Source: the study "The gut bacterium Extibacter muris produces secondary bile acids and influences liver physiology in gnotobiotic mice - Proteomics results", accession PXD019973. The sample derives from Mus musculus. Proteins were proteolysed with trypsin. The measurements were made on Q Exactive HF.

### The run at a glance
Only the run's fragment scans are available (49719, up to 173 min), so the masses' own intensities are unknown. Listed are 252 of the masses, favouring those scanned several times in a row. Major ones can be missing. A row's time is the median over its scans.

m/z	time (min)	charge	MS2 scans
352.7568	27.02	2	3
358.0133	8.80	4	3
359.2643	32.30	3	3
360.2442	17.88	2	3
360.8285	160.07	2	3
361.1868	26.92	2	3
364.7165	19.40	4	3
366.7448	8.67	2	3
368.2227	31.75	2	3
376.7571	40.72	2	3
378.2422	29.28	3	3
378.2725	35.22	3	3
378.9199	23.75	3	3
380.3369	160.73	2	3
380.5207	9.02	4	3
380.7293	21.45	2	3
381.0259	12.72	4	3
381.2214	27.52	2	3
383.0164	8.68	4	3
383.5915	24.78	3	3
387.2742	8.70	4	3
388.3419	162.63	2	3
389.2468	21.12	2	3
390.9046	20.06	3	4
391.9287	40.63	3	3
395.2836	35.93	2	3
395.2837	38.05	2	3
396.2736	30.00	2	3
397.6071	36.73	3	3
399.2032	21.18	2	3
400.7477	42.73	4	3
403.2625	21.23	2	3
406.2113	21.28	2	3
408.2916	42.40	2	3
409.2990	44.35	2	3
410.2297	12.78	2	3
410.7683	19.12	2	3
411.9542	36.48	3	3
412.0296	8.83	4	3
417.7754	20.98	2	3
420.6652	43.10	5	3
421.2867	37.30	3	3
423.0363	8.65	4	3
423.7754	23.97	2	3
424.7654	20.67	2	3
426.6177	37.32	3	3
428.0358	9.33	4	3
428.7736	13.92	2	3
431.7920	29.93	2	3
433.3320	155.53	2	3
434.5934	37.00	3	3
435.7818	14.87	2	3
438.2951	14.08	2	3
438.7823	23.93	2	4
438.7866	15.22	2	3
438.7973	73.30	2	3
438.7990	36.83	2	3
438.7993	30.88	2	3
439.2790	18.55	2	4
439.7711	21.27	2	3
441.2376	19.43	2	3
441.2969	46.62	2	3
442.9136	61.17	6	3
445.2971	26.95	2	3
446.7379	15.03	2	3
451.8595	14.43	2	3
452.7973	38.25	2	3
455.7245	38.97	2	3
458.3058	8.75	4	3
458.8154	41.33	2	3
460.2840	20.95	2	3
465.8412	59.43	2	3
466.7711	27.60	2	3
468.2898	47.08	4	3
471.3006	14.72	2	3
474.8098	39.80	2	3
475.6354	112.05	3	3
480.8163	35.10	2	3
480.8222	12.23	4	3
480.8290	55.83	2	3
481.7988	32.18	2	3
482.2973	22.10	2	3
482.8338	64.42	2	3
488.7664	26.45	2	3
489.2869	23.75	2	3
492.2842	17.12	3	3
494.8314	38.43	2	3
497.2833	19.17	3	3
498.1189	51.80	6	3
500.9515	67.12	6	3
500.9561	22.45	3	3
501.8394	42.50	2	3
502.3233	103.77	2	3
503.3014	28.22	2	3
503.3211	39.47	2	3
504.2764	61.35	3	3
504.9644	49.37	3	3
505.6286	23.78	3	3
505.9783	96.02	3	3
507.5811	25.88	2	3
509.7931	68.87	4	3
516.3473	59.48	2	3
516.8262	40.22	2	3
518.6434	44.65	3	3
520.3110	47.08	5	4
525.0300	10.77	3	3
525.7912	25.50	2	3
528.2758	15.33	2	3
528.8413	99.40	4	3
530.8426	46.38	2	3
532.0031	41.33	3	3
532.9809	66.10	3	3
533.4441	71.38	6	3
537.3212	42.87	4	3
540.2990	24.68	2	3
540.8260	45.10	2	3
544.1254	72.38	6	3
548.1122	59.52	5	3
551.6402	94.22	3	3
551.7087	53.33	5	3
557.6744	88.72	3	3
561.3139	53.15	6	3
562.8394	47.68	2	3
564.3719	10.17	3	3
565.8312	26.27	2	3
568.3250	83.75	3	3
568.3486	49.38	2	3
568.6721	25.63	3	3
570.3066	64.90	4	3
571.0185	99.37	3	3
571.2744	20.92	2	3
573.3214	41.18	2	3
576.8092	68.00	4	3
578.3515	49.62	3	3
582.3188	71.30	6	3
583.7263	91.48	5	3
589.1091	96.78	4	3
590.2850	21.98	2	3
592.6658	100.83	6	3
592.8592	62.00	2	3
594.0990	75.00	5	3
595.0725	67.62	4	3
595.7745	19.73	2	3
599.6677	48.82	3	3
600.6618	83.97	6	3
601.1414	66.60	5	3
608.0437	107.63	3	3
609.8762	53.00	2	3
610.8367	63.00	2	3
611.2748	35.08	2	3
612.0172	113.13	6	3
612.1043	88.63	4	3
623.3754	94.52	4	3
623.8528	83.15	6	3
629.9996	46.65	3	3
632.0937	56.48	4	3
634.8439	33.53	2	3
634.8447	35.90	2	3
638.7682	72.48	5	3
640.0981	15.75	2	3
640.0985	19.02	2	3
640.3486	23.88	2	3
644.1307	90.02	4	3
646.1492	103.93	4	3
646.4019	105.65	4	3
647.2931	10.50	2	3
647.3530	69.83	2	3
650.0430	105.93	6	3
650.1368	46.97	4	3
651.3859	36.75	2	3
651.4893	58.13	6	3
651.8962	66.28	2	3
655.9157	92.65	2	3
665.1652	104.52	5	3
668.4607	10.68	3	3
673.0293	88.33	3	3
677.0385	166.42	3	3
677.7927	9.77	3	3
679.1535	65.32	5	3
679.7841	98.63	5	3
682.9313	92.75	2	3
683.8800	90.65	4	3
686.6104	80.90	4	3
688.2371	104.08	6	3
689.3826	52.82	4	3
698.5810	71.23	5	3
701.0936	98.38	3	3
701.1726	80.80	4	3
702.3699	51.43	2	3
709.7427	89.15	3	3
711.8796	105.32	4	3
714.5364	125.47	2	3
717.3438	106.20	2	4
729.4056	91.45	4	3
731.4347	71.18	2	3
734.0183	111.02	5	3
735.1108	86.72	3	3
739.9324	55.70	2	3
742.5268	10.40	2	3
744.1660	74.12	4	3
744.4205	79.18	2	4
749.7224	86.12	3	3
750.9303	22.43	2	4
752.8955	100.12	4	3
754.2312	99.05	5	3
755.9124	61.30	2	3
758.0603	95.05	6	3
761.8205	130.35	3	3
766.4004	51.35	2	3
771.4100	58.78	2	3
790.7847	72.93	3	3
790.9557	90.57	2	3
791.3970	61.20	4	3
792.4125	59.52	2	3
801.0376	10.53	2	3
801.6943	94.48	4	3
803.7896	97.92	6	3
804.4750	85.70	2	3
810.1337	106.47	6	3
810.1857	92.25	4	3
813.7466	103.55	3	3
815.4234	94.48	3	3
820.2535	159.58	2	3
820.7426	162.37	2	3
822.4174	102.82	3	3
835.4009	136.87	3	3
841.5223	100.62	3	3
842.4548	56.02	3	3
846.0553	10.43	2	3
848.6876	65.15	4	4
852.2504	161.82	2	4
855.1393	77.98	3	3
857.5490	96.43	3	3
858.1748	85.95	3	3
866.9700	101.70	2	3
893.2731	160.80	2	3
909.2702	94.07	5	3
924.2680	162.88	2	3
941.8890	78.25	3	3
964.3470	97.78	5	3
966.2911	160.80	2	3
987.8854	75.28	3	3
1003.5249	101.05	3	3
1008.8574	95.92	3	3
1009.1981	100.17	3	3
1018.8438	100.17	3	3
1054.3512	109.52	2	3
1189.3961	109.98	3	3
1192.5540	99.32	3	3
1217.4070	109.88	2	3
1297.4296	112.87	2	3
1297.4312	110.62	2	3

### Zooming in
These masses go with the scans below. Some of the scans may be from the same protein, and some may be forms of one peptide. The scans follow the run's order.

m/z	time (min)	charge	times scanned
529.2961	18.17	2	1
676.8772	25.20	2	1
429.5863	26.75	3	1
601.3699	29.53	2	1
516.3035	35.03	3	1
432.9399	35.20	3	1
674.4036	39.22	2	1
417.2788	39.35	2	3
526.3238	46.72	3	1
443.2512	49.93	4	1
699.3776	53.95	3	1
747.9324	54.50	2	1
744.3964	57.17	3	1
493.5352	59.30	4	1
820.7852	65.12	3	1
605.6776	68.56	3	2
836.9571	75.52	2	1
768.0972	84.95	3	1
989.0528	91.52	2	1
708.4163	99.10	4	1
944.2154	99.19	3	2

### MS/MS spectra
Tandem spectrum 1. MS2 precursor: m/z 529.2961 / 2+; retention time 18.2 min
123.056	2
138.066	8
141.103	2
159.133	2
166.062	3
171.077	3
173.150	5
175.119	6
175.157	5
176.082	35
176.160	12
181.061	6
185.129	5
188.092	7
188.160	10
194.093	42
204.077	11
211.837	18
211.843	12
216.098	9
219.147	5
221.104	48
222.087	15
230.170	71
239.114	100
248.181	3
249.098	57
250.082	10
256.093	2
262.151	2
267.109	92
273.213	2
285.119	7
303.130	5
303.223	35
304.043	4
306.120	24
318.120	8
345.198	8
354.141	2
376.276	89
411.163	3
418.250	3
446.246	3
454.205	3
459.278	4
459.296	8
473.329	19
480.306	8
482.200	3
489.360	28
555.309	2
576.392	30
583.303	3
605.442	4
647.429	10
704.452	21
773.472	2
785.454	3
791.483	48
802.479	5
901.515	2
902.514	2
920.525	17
Potential peptides:
  HESGASIK[TMT6plex] [secure, 99%]
Peaks accounted for: 216.098 int. SGA | 230.170 intact tag | 239.114 a2 | 249.098 b2-H2O | 267.109 b2 | 285.119 b6^2 | 303.130 int. SGAS | 354.141 b3 | 376.276 y1 | 411.163 b4 | 454.205 a5 | 482.200 b5 | 489.360 y2 | 576.392 y3 | 647.429 y4 | 704.452 y5 | 773.472 y6-H2O | 791.483 y6 | 902.514 y7-H2O | 920.525 y7

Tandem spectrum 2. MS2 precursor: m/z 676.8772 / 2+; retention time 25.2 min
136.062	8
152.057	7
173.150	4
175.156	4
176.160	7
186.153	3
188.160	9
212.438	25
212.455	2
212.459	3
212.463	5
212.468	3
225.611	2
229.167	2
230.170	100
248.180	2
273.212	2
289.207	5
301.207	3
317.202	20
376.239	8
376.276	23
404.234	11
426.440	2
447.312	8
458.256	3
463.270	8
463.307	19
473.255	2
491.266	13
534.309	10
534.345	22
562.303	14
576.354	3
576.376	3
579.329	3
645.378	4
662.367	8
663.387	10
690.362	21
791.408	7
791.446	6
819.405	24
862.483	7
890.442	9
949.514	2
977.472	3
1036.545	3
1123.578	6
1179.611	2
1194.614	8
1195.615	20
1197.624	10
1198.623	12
Potential peptides:
  [TMT6plex]-SSSAQEASK[TMT6plex] [secure, 99%]
Peaks accounted for: 230.170 intact tag | 289.207 a1 | 317.202 b1 | 376.239 a2 | 376.276 y1 | 404.234 b2 | 463.270 a3 | 463.307 y2 | 473.255 b3-H2O | 491.266 b3 | 534.309 a4 | 534.345 y3 | 562.303 b4 | 645.378 y4-H2O | 662.367 a5 | 663.387 y4 | 690.362 b5 | 791.408 a6 | 791.446 y5 | 819.405 b6 | 862.483 y6 | 890.442 b7 | 949.514 y7 | 977.472 b8 | 1036.545 y8

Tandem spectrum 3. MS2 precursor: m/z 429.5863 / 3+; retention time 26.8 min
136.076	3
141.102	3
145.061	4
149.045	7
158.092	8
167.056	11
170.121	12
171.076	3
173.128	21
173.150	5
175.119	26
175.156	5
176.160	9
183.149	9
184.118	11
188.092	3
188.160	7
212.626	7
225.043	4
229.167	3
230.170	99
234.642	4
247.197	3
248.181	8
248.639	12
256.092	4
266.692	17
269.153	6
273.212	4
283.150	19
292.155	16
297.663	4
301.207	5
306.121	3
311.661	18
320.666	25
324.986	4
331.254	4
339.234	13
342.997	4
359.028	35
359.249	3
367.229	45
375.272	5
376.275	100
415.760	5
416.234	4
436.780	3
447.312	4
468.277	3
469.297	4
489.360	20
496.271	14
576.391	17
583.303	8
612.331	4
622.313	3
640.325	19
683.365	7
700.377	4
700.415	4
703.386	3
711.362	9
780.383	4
Against scan 1, this peptide measures about 229.16 Da heavier. Recurring here: scan 1's y1, y2 and y3. Moved by the same mass: that scan's b2 to 496.271, b3 to 583.303, b4 to 640.325, b5 to 711.362.
Potential peptides:
  [TMT6plex]-HESGASIK[TMT6plex] [secure, 99%]
Peaks accounted for: 145.061 int. SG | 184.118 b1^2 | 230.170 intact tag | 248.639 b2^2 | 283.150 b3-H2O^2 | 292.155 b3^2 | 311.661 b4-H2O^2 | 320.666 b4^2 | 339.234 a1 | 359.249 y1-NH3 | 367.229 b1 | 376.275 y1 | 468.277 a2 | 489.360 y2 | 496.271 b2 | 576.391 y3 | 583.303 b3 | 612.331 a4 | 622.313 b4-H2O | 640.325 b4 | 683.365 a5 | 711.362 b5 | 780.383 b6-H2O

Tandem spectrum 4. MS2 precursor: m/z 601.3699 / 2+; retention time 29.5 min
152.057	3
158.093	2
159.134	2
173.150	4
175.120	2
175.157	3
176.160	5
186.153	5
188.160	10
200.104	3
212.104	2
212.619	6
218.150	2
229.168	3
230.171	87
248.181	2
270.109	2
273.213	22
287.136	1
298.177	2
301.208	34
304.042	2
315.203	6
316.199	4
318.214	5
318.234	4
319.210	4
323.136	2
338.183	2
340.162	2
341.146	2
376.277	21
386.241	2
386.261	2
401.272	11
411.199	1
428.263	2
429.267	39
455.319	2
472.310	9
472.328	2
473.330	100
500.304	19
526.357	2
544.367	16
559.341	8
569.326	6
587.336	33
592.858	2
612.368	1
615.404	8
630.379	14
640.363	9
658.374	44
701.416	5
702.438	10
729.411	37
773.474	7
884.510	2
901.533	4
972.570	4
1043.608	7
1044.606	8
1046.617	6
Potential peptides:
  [TMT6plex]-AQSAAAPK[TMT6plex] [uncertain, 50%]
  [TMT6plex]-AQASAPAK[TMT6plex] [outside chance, 20%]
  [TMT6plex]-AQSAAPAK[TMT6plex] [outside chance, 5%]
Peaks accounted for, assuming the first: 230.171 intact tag | 273.213 a1 | 287.136 int. QSA | 301.208 b1 | 376.277 y1 | 401.272 a2 | 429.267 b2 | 455.319 y2-H2O | 473.330 y2 | 526.357 y3-H2O | 544.367 y3 | 559.341 a4 | 569.326 b4-H2O | 587.336 b4 | 592.858 parent-NH3^2 | 615.404 y4 | 630.379 a5 | 640.363 b5-H2O | 658.374 b5 | 701.416 a6 | 729.411 b6 | 773.474 y6 | 884.510 y7-NH3 | 901.533 y7

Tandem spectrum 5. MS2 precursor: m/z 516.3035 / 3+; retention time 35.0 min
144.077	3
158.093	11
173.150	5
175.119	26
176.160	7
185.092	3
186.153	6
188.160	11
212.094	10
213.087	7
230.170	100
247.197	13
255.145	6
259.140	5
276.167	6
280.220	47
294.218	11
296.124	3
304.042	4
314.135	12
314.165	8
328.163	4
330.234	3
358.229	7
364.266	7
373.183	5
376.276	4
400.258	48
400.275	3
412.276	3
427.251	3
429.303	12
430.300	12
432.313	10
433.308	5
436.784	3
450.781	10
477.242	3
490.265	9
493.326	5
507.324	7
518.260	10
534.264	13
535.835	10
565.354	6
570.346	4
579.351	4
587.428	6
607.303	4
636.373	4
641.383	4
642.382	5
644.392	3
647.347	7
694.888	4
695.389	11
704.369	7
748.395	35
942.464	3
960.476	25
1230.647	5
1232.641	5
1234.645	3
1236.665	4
Potential peptides:
  [TMT6plex]-K[TMT6plex]PDTLGSNTR [secure, 99%]
Peaks accounted for: 158.093 y1-NH3 | 175.119 y1 | 230.170 intact tag | 259.140 y2-NH3 | 276.167 y2 | 294.218 b1^2 | 296.124 int. PDT-H2O | 314.135 int. PDT | 373.183 y3-NH3 | 400.258 b3^2 | 450.781 b4^2 | 477.242 y4 | 507.324 b5^2 | 534.264 y5 | 535.835 b6^2 | 570.346 b7-H2O^2 | 579.351 b7^2 | 587.428 b1 | 636.373 b8^2 | 647.347 y6 | 748.395 y7 | 942.464 y9-H2O | 960.476 y9

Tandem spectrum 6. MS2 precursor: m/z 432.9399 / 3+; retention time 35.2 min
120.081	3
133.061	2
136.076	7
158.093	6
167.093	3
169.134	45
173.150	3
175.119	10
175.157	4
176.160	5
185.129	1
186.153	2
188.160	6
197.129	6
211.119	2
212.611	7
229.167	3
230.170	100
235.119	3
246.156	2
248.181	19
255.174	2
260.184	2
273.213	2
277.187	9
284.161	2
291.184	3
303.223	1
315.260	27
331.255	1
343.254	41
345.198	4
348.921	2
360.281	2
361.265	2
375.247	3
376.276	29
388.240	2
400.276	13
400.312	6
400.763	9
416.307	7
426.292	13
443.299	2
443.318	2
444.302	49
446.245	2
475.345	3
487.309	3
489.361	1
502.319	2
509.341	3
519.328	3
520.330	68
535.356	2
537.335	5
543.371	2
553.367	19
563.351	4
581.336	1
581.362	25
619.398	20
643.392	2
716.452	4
Potential peptides:
  [TMT6plex]-ITHPVSGK[TMT6plex] [secure, 99%]
Peaks accounted for: 169.134 int. PV-CO | 197.129 int. PV | 230.170 intact tag | 235.119 int. HP | 284.161 int. PVS | 291.184 b3^2 | 315.260 a1 | 343.254 b1 | 376.276 y1 | 416.307 a2 | 426.292 b2-H2O | 444.302 b2 | 502.319 y3-H2O | 520.330 y3 | 553.367 a3 | 563.351 b3-H2O | 581.362 b3 | 619.398 y4 | 716.452 y5

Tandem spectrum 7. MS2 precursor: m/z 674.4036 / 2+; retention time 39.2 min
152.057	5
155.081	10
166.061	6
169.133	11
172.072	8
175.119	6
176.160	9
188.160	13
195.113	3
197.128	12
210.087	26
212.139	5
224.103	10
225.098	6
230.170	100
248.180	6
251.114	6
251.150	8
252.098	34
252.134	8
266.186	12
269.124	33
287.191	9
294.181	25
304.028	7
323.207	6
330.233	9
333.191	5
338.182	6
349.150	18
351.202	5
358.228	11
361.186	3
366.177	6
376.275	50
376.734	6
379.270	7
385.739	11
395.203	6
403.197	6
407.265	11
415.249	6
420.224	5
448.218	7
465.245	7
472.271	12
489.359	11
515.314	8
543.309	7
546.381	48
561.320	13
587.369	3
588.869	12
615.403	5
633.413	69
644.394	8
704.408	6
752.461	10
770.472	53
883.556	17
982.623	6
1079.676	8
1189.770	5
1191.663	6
Potential peptides:
  NGPPVIHSGIK[TMT6plex] [secure, 99%]
Peaks accounted for: 155.081 int. GP | 169.133 int. PV-CO | 172.072 b2 | 195.113 int. PP | 197.128 int. PV | 225.098 int. HS | 230.170 intact tag | 251.114 b3-H2O | 251.150 int. IH | 252.098 b3-NH3 | 252.134 int. GPP | 269.124 b3 | 294.181 int. PPV | 338.182 a4 | 349.150 b4-NH3 | 351.202 int. GPPV | 366.177 b4 | 376.275 y1 | 376.734 y5-H2O^2 | 385.739 y5^2 | 395.203 int. IHSG | 407.265 int. PPVI | 448.218 b5-NH3 | 465.245 b5 | 489.359 y2 | 546.381 y3 | 588.869 y9^2 | 615.403 y4-H2O | 633.413 y4 | 752.461 y5-H2O | 770.472 y5 | 883.556 y6 | 982.623 y7 | 1079.676 y8

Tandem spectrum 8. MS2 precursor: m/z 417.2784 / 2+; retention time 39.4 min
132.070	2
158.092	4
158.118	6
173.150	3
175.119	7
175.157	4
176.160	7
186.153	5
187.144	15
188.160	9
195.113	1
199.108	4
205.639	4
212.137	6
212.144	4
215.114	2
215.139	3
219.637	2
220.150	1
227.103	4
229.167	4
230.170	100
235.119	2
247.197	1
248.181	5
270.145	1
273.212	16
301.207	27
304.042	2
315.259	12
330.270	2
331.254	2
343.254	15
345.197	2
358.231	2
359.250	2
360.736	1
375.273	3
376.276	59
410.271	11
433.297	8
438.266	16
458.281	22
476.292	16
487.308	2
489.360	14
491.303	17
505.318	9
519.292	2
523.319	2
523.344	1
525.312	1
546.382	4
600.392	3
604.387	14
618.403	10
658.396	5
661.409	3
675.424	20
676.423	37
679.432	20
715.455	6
Potential peptides: no reliable match

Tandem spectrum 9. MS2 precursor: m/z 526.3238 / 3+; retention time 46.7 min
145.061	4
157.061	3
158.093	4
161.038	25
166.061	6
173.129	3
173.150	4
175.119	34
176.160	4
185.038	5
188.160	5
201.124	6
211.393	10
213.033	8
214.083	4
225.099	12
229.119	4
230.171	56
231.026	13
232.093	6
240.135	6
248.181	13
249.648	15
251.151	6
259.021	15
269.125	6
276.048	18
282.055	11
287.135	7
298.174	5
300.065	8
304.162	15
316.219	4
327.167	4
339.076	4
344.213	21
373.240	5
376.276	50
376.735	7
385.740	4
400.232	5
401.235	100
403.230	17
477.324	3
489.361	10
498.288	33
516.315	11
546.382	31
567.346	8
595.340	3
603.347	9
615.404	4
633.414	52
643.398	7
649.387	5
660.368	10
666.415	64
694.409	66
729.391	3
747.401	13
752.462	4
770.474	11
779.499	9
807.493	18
Compared with scan 7, this peptide measures about 229.16 Da heavier. The peaks in common include scan 7's y1, y2, y3, y4, y5 and y5^2. Moved by the same mass: scan 7's b2 to 401.235, b3 to 498.288, b4 to 595.340, b5 to 694.409.
Potential peptides:
  [TMT6plex]-NGPPVIHSGIK[TMT6plex] [secure, 99%]
Peaks accounted for: 145.061 int. SG | 225.099 int. HS | 230.171 intact tag | 251.151 int. IH | 316.219 a1 | 344.213 b1 | 373.240 a2 | 376.276 y1 | 376.735 y5-H2O^2 | 385.740 y5^2 | 401.235 b2 | 489.361 y2 | 498.288 b3 | 546.382 y3 | 567.346 a4 | 595.340 b4 | 615.404 y4-H2O | 633.414 y4 | 666.415 a5 | 694.409 b5 | 752.462 y5-H2O | 770.474 y5 | 779.499 a6 | 807.493 b6

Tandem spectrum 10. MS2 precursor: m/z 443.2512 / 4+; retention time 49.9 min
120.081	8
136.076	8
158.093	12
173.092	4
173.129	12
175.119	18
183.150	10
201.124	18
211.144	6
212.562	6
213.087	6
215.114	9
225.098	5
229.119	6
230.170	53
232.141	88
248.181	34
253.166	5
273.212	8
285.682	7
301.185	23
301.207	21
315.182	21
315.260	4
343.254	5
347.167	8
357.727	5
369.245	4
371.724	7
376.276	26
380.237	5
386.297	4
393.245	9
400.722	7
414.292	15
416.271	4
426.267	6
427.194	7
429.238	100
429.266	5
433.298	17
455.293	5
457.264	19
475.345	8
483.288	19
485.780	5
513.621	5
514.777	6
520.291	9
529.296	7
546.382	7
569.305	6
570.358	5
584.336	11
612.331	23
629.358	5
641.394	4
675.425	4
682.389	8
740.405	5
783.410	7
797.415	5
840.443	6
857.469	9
Potential peptides:
  [TMT6plex]-RGGELDISLRPDGR [secure, 99%]
Peaks accounted for: 158.093 y1-NH3 | 173.129 int. IS-CO | 175.119 y1 | 201.124 int. IS | 213.087 int. PD | 215.114 y2-NH3 | 229.119 int. LD | 230.170 intact tag | 232.141 y2 | 315.182 b4^2 | 347.167 y3 | 371.724 b5^2 | 400.722 y7^2 | 426.267 b2-NH3 | 427.194 y4-NH3 | 429.238 b6^2 | 457.264 y8^2 | 483.288 b3-NH3 | 485.780 b7^2 | 513.621 b12^3 | 514.777 y9^2 | 520.291 b8-H2O^2 | 529.296 b8^2 | 612.331 b4-NH3 | 629.358 b4 | 783.410 y7-NH3 | 840.443 b6-NH3 | 857.469 b6

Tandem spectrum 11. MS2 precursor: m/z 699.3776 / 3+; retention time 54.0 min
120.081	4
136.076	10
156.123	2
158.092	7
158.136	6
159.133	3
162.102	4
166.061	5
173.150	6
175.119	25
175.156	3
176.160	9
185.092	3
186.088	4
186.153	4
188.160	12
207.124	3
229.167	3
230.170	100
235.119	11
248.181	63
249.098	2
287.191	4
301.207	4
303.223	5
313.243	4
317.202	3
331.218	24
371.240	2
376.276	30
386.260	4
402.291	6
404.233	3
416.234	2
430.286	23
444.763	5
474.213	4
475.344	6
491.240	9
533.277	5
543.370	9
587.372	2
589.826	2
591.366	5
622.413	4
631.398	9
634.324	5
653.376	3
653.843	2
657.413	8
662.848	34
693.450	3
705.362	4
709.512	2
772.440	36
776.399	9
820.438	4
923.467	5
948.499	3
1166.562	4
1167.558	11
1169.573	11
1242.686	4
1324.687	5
Potential peptides:
  [TMT6plex]-TVINDPSYK[TMT6plex]ENAMR [secure, 99%]
Peaks accounted for: 136.076 immonium Y | 158.092 y1-NH3 | 175.119 y1 | 230.170 intact tag | 303.223 a1 | 331.218 b1 | 402.291 a2 | 430.286 b2 | 474.213 y4-NH3 | 491.240 y4 | 543.370 b3 | 653.843 y9-H2O^2 | 657.413 b4 | 662.848 y9^2 | 772.440 b5 | 948.499 int. PSYK[TMT6plex]EN | 1324.687 y9

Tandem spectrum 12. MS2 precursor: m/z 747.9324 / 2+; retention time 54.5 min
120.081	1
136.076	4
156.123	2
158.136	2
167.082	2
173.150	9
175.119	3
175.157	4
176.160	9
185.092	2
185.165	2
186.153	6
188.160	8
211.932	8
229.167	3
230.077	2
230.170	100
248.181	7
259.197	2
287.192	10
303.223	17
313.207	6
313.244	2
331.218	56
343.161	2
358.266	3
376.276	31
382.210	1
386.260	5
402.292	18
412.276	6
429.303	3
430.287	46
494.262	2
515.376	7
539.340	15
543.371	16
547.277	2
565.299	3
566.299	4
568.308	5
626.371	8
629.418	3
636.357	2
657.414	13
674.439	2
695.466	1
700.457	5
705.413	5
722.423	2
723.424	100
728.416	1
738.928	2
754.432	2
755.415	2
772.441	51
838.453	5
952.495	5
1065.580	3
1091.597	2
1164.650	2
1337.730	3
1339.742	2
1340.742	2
Relative to scan 11, this peptide measures about 601.26 Da lighter. Shared peaks include scan 11's b1, b2, b3, b4 and b5. Shifted by that mass: scan 11's y9 to 723.424 (y4 here).
Potential peptides:
  [TMT6plex]-TVINDPSYK[TMT6plex] [secure, 99%]
Peaks accounted for: 136.076 immonium Y | 167.082 int. PS-H2O | 185.092 int. PS | 230.077 int. ND | 230.170 intact tag | 303.223 a1 | 331.218 b1 | 343.161 int. IND | 358.266 y1-H2O | 376.276 y1 | 402.292 a2 | 412.276 b2-H2O | 430.287 b2 | 515.376 a3 | 539.340 y2 | 543.371 b3 | 626.371 y3 | 629.418 a4 | 657.414 b4 | 705.413 y4-H2O | 723.424 y4 | 738.928 parent-H2O^2 | 754.432 b5-H2O | 755.415 b5-NH3 | 772.441 b5 | 838.453 y5 | 952.495 y6 | 1065.580 y7 | 1164.650 y8

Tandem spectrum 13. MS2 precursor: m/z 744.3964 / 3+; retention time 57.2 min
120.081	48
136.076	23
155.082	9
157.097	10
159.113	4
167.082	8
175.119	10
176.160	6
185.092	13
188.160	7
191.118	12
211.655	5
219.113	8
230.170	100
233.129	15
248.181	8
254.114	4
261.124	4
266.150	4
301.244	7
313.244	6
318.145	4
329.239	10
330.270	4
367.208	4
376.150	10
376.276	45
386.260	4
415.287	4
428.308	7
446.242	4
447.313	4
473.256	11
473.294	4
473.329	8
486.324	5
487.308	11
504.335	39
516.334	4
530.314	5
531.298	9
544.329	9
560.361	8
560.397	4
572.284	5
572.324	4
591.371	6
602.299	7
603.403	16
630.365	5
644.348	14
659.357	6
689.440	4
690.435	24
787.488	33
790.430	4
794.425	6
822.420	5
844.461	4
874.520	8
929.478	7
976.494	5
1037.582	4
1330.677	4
Potential peptides:
  FAGPYDK[TMT6plex]GEYSPSVQK[TMT6plex] [secure, 99%]
Peaks accounted for: 120.081 immonium F | 136.076 immonium Y | 191.118 a2 | 219.113 b2 | 230.170 intact tag | 318.145 int. GPY | 376.150 int. PYD | 376.276 y1 | 486.324 y2-H2O | 487.308 y2-NH3 | 504.335 y2 | 530.314 int. DK[TMT6plex]G | 544.329 int. K[TMT6plex]GE | 603.403 y3 | 659.357 int. DK[TMT6plex]GE | 690.435 y4 | 787.488 y5 | 790.430 int. PYDK[TMT6plex]G | 874.520 y6 | 1037.582 y7

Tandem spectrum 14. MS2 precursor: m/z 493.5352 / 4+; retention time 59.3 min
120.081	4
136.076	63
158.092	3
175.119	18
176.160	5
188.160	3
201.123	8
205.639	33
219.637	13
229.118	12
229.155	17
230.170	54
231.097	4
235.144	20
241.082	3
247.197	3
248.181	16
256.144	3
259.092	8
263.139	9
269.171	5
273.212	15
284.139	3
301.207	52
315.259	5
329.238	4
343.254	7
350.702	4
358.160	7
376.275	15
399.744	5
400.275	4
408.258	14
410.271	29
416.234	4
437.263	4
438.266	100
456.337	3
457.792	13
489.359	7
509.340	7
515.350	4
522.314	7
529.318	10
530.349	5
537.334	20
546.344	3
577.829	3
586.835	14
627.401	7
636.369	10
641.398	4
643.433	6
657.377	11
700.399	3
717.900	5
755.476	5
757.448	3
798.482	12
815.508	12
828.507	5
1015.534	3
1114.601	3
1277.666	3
Potential peptides:
  [TMT6plex]-AHVYVEEVPWK[TMT6plex]R [secure, 99%]
Peaks accounted for: 136.076 immonium Y | 158.092 y1-NH3 | 175.119 y1 | 201.123 int. VE-CO | 219.637 b2^2 | 229.118 int. VE | 230.170 intact tag | 231.097 int. EE-CO | 235.144 int. VY-CO | 241.082 int. EE-H2O | 256.144 int. PW-CO | 259.092 int. EE | 263.139 int. VY | 269.171 b3^2 | 273.212 a1 | 284.139 int. PW | 301.207 b1 | 350.702 b4^2 | 358.160 int. VEE | 399.744 y4-NH3^2 | 408.258 y4^2 | 410.271 a2 | 438.266 b2 | 457.792 y5^2 | 509.340 a3 | 515.350 y2-NH3 | 522.314 y6^2 | 537.334 b3 | 577.829 y7-H2O^2 | 586.835 y7^2 | 636.369 y8^2 | 641.398 int. PWK[TMT6plex] | 700.399 b4 | 717.900 y9^2 | 798.482 y4-NH3 | 815.508 y4

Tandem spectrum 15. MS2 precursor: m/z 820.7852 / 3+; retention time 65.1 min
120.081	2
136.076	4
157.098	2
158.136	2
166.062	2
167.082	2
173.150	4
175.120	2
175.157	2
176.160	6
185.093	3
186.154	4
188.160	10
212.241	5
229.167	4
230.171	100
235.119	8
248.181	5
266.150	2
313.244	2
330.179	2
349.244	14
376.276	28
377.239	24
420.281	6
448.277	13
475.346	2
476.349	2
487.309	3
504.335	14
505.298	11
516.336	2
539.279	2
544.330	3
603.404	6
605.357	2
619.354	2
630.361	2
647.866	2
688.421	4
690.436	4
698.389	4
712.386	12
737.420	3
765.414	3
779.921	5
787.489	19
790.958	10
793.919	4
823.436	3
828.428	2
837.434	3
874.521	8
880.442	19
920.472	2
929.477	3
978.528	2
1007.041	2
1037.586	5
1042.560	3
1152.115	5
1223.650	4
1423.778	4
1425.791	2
Compared with scan 13, this peptide measures about 229.17 Da heavier. Shared peaks include scan 13's y1, y2, y3, y4, y5, y6 and y7. Shifted by that mass: scan 13's b2 to 448.277.
Potential peptides:
  [TMT6plex]-FAGPYDK[TMT6plex]GEYSPSVQK[TMT6plex] [secure, 99%]
Peaks accounted for: 120.081 immonium F | 136.076 immonium Y | 157.098 int. SP-CO | 167.082 int. SP-H2O | 185.093 int. SP | 230.171 intact tag | 349.244 a1 | 376.276 y1 | 377.239 b1 | 420.281 a2 | 448.277 b2 | 487.309 y2-NH3 | 504.335 y2 | 505.298 b3 | 544.330 int. K[TMT6plex]GE | 603.404 y3 | 619.354 b7^2 | 647.866 b8^2 | 690.436 y4 | 712.386 b9^2 | 737.420 a5 | 765.414 b5 | 787.489 y5 | 790.958 y10^2 | 793.919 b10^2 | 828.428 b11-H2O^2 | 837.434 b11^2 | 874.521 y6 | 880.442 b6 | 920.472 b13-H2O^2 | 929.477 b13^2 | 978.528 y13^2 | 1007.041 y14^2 | 1037.586 y7 | 1042.560 y15^2 | 1223.650 y9

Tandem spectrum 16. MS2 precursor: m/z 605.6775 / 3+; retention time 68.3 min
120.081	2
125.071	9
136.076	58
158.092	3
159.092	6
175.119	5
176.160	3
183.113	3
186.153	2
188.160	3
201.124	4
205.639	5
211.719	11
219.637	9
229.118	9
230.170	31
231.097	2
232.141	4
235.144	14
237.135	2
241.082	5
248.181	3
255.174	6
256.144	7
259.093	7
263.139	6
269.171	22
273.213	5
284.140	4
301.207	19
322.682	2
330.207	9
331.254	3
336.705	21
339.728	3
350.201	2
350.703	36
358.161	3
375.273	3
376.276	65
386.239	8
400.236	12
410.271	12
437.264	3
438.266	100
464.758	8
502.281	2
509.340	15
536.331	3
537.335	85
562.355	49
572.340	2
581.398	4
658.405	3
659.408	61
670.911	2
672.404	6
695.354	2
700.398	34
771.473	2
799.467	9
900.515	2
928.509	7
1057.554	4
Relative to scan 14, this peptide measures about 156.10 Da lighter. The peaks in common include scan 14's b1, b2, b2^2, b3, b3^2, b4 and b4^2. Moved by the same mass, divided by the ion's charge: that scan's y4 to 659.408 (y3 here), y4^2 to 330.207 (y3^2 here).
Potential peptides:
  [TMT6plex]-AHVYVEEVPWK[TMT6plex] [secure, 99%]
Peaks accounted for: 136.076 immonium Y | 159.092 immonium W | 201.124 int. VE-CO | 219.637 b2^2 | 229.118 int. VE | 230.170 intact tag | 231.097 int. EE-CO | 235.144 int. VY-CO | 237.135 int. HV | 241.082 int. EE-H2O | 256.144 int. PW-CO | 259.093 int. EE | 263.139 int. VY | 269.171 b3^2 | 273.213 a1 | 284.140 int. PW | 301.207 b1 | 330.207 y3^2 | 350.703 b4^2 | 358.161 int. VEE | 376.276 y1 | 400.236 b5^2 | 410.271 a2 | 438.266 b2 | 464.758 b6^2 | 509.340 a3 | 537.335 b3 | 562.355 y2 | 659.408 y3 | 672.404 a4 | 700.398 b4 | 771.473 a5 | 799.467 b5 | 900.515 a6 | 928.509 b6 | 1057.554 b7

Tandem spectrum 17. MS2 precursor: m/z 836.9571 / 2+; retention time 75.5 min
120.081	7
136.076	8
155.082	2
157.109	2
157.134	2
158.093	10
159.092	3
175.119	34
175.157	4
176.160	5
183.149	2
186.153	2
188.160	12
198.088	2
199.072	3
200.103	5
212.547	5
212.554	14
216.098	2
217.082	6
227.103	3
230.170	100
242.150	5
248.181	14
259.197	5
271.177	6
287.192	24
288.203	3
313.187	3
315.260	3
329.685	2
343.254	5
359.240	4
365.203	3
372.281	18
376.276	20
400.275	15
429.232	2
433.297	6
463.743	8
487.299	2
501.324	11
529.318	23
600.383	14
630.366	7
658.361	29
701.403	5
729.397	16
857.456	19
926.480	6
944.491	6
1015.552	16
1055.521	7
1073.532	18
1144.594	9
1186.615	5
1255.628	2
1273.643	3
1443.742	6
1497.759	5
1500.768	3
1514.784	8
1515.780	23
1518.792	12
Potential peptides:
  [TMT6plex]-GLEEAQSEIQALR [secure, 99%]
Peaks accounted for: 157.109 y1-H2O | 158.093 y1-NH3 | 175.119 y1 | 198.088 int. QS-H2O | 199.072 int. SE-H2O | 200.103 int. AQ | 216.098 int. QS | 217.082 int. SE | 230.170 intact tag | 242.150 int. IQ | 259.197 a1 | 271.177 y2-NH3 | 287.192 b1 | 288.203 y2 | 313.187 int. IQA | 359.240 y3 | 372.281 a2 | 400.275 b2 | 487.299 y4 | 501.324 a3 | 529.318 b3 | 600.383 y5 | 630.366 a4 | 658.361 b4 | 701.403 a5 | 729.397 b5 | 857.456 b6 | 926.480 b7-H2O | 944.491 b7 | 1015.552 y9 | 1055.521 b8-H2O | 1073.532 b8 | 1144.594 y10 | 1186.615 b9 | 1255.628 y11-H2O | 1273.643 y11

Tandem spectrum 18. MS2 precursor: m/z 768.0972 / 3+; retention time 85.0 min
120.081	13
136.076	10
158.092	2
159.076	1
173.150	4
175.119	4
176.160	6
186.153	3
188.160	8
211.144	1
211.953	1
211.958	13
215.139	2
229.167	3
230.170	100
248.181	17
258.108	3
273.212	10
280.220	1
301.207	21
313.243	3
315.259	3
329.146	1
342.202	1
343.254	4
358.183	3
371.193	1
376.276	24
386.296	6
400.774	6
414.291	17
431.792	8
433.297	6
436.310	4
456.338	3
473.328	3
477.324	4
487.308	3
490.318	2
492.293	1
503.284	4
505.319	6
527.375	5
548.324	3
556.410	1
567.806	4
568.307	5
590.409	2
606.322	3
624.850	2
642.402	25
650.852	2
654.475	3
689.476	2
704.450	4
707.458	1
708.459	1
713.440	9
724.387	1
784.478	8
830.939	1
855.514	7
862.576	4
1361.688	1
Potential peptides:
  [TMT6plex]-ALLDAAAFYC[Carbamidomethyl]DK[TMT6plex]EK[TMT6plex] [secure, 99%]
Peaks accounted for: 120.081 immonium F | 136.076 immonium Y | 230.170 intact tag | 258.108 int. DAA | 273.212 a1 | 301.207 b1 | 329.146 int. DAAA | 342.202 int. LLD | 371.193 int. LDAA | 376.276 y1 | 386.296 a2 | 414.291 b2 | 431.792 y3^2 | 487.308 y2-H2O | 505.319 y2 | 527.375 b3 | 642.402 b4 | 650.852 y6^2 | 713.440 b5 | 724.387 y7^2 | 784.478 b6 | 830.939 y10^2 | 855.514 b7 | 862.576 y3

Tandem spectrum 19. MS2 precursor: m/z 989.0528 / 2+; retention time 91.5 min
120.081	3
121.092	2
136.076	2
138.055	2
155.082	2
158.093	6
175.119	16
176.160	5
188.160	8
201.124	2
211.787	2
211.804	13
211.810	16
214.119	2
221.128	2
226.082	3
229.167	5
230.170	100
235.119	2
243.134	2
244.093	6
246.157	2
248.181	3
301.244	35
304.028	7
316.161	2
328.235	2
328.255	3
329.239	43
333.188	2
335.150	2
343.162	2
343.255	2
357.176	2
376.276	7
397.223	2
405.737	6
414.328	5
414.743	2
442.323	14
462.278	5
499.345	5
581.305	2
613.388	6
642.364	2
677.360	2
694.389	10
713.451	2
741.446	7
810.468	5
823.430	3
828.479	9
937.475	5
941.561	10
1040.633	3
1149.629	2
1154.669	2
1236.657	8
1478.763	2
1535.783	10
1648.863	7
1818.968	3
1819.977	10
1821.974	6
Potential peptides:
  [TMT6plex]-VIGNQSLVNELTFSAR [secure, 99%]
Peaks accounted for: 120.081 immonium F | 158.093 y1-NH3 | 175.119 y1 | 201.124 int. SL | 214.119 int. VN | 226.082 int. NE-H2O | 230.170 intact tag | 243.134 int. EL | 244.093 int. NE | 246.157 y2 | 301.244 a1 | 316.161 y3-NH3 | 329.239 b1 | 333.188 y3 | 343.162 int. VNE | 357.176 int. NEL | 414.328 a2 | 442.323 b2 | 499.345 b3 | 581.305 y5 | 613.388 b4 | 677.360 y6-NH3 | 694.389 y6 | 713.451 a5 | 741.446 b5 | 810.468 b6-H2O | 823.430 y7 | 828.479 b6 | 937.475 y8 | 941.561 b7 | 1040.633 b8 | 1149.629 y10 | 1154.669 b9 | 1236.657 y11 | 1478.763 y13 | 1535.783 y14 | 1648.863 y15

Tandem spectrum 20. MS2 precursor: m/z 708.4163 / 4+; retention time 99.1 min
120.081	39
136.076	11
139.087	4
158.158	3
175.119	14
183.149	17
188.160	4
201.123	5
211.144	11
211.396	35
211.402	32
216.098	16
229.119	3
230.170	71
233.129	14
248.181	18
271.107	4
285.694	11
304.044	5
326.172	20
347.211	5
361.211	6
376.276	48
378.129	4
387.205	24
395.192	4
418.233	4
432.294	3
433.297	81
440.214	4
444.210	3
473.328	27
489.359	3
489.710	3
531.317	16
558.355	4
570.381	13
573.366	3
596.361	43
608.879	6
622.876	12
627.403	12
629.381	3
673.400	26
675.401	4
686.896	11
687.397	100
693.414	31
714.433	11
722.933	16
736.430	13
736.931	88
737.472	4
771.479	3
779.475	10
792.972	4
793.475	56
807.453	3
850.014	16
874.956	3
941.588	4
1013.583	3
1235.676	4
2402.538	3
Potential peptides:
  [TMT6plex]-MGLINK[TMT6plex]EEVLLPLDNPYGK[TMT6plex] [secure, 99%]
Peaks accounted for: 136.076 immonium Y | 183.149 int. LP-CO | 201.123 int. EV-CO | 211.144 int. LP | 229.119 int. EV | 230.170 intact tag | 326.172 int. PLD | 347.211 y4^2 | 361.211 b1 | 376.276 y1 | 418.233 b2 | 433.297 y2 | 440.214 int. PLDN | 531.317 b3 | 558.355 b6^2 | 596.361 y3 | 622.876 b7^2 | 675.401 y4-H2O | 687.397 b8^2 | 693.414 y4 | 714.433 int. INK[TMT6plex]E | 736.931 b9^2 | 793.475 b10^2 | 807.453 y5 | 850.014 b11^2

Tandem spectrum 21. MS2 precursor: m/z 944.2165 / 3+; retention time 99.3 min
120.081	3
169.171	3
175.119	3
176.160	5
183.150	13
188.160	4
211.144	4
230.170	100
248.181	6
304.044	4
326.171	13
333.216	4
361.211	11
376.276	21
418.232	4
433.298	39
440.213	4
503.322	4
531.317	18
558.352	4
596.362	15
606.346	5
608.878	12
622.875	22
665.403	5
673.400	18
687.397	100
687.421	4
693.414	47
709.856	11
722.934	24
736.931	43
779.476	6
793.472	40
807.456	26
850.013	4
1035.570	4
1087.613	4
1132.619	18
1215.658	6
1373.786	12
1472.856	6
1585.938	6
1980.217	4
The same neutral mass as scan 20, in a different charge state and at about the same time. Recurring here: scan 20's b9^2, b10^2, b11^2, y1, y2, y3, y4 and y5.
Potential peptides:
  [TMT6plex]-MGLINK[TMT6plex]EEVLLPLDNPYGK[TMT6plex] [secure, 99%]
Peaks accounted for: 183.150 int. LP-CO | 211.144 int. LP | 230.170 intact tag | 326.171 int. PLD | 333.216 a1 | 361.211 b1 | 376.276 y1 | 418.232 b2 | 433.298 y2 | 440.213 int. PLDN | 503.322 a3 | 531.317 b3 | 558.352 b6^2 | 596.362 y3 | 622.875 b7^2 | 687.397 b8^2 | 693.414 y4 | 736.931 b9^2 | 793.472 b10^2 | 807.456 y5 | 850.013 b11^2 | 1035.570 y7 | 1132.619 y8 | 1373.786 b8 | 1472.856 b9 | 1585.938 b10

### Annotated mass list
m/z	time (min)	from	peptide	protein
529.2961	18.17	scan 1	HESGASIK[TMT6plex]	Hnrnpk
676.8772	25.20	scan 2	[TMT6plex]-SSSAQEASK[TMT6plex]	Ech1
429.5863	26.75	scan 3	[TMT6plex]-HESGASIK[TMT6plex]	Hnrnpk
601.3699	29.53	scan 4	[TMT6plex]-AQSAAAPK[TMT6plex] (uncertain)	-
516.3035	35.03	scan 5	[TMT6plex]-K[TMT6plex]PDTLGSNTR	Ugt2b1
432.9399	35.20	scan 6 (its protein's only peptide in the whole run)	[TMT6plex]-ITHPVSGK[TMT6plex]	Nudt9 (rests on one peptide)
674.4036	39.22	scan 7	NGPPVIHSGIK[TMT6plex]	Uox
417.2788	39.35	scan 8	unassigned	-
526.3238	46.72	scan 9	[TMT6plex]-NGPPVIHSGIK[TMT6plex]	Uox
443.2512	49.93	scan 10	[TMT6plex]-RGGELDISLRPDGR	Pbld1
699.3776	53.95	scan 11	[TMT6plex]-TVINDPSYK[TMT6plex]ENAMR	Ugt2b1
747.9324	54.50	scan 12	[TMT6plex]-TVINDPSYK[TMT6plex]	Ugt2b1
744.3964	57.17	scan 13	FAGPYDK[TMT6plex]GEYSPSVQK[TMT6plex]	Uox
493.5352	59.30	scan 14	[TMT6plex]-AHVYVEEVPWK[TMT6plex]R	Uox
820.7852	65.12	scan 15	[TMT6plex]-FAGPYDK[TMT6plex]GEYSPSVQK[TMT6plex]	Uox
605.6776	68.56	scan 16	[TMT6plex]-AHVYVEEVPWK[TMT6plex]	Uox
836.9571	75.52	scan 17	[TMT6plex]-GLEEAQSEIQALR	Clec4f
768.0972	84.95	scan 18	[TMT6plex]-ALLDAAAFYC[Carbamidomethyl]DK[TMT6plex]EK[TMT6plex]	Ftcd
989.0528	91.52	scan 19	[TMT6plex]-VIGNQSLVNELTFSAR	Ech1
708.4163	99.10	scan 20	[TMT6plex]-MGLINK[TMT6plex]EEVLLPLDNPYGK[TMT6plex]	Uox
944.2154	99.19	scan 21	[TMT6plex]-MGLINK[TMT6plex]EEVLLPLDNPYGK[TMT6plex]	Uox

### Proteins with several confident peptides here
- Scans 2 and 19: 2 peptides of Delta(3,5)-Delta(2,4)-dienoyl-CoA isomerase, mitochondrial (Ech1, O35459). These scans cover residues 35-43 and 214-229 of its 327 residues.
- Scans 5, 11 and 12: 3 peptides of UDP-glucuronosyltransferase (Ugt2b1, Q8R084). These scans cover residues 344-353 and 432-445 of its 529 residues.
- Scans 7, 9, 13, 14, 15, 16, 20 and 21: 5 peptides of Uricase (Uox, P25688). These scans cover residues 108-119, 148-158, 221-236 and 272-290 of its 303 residues.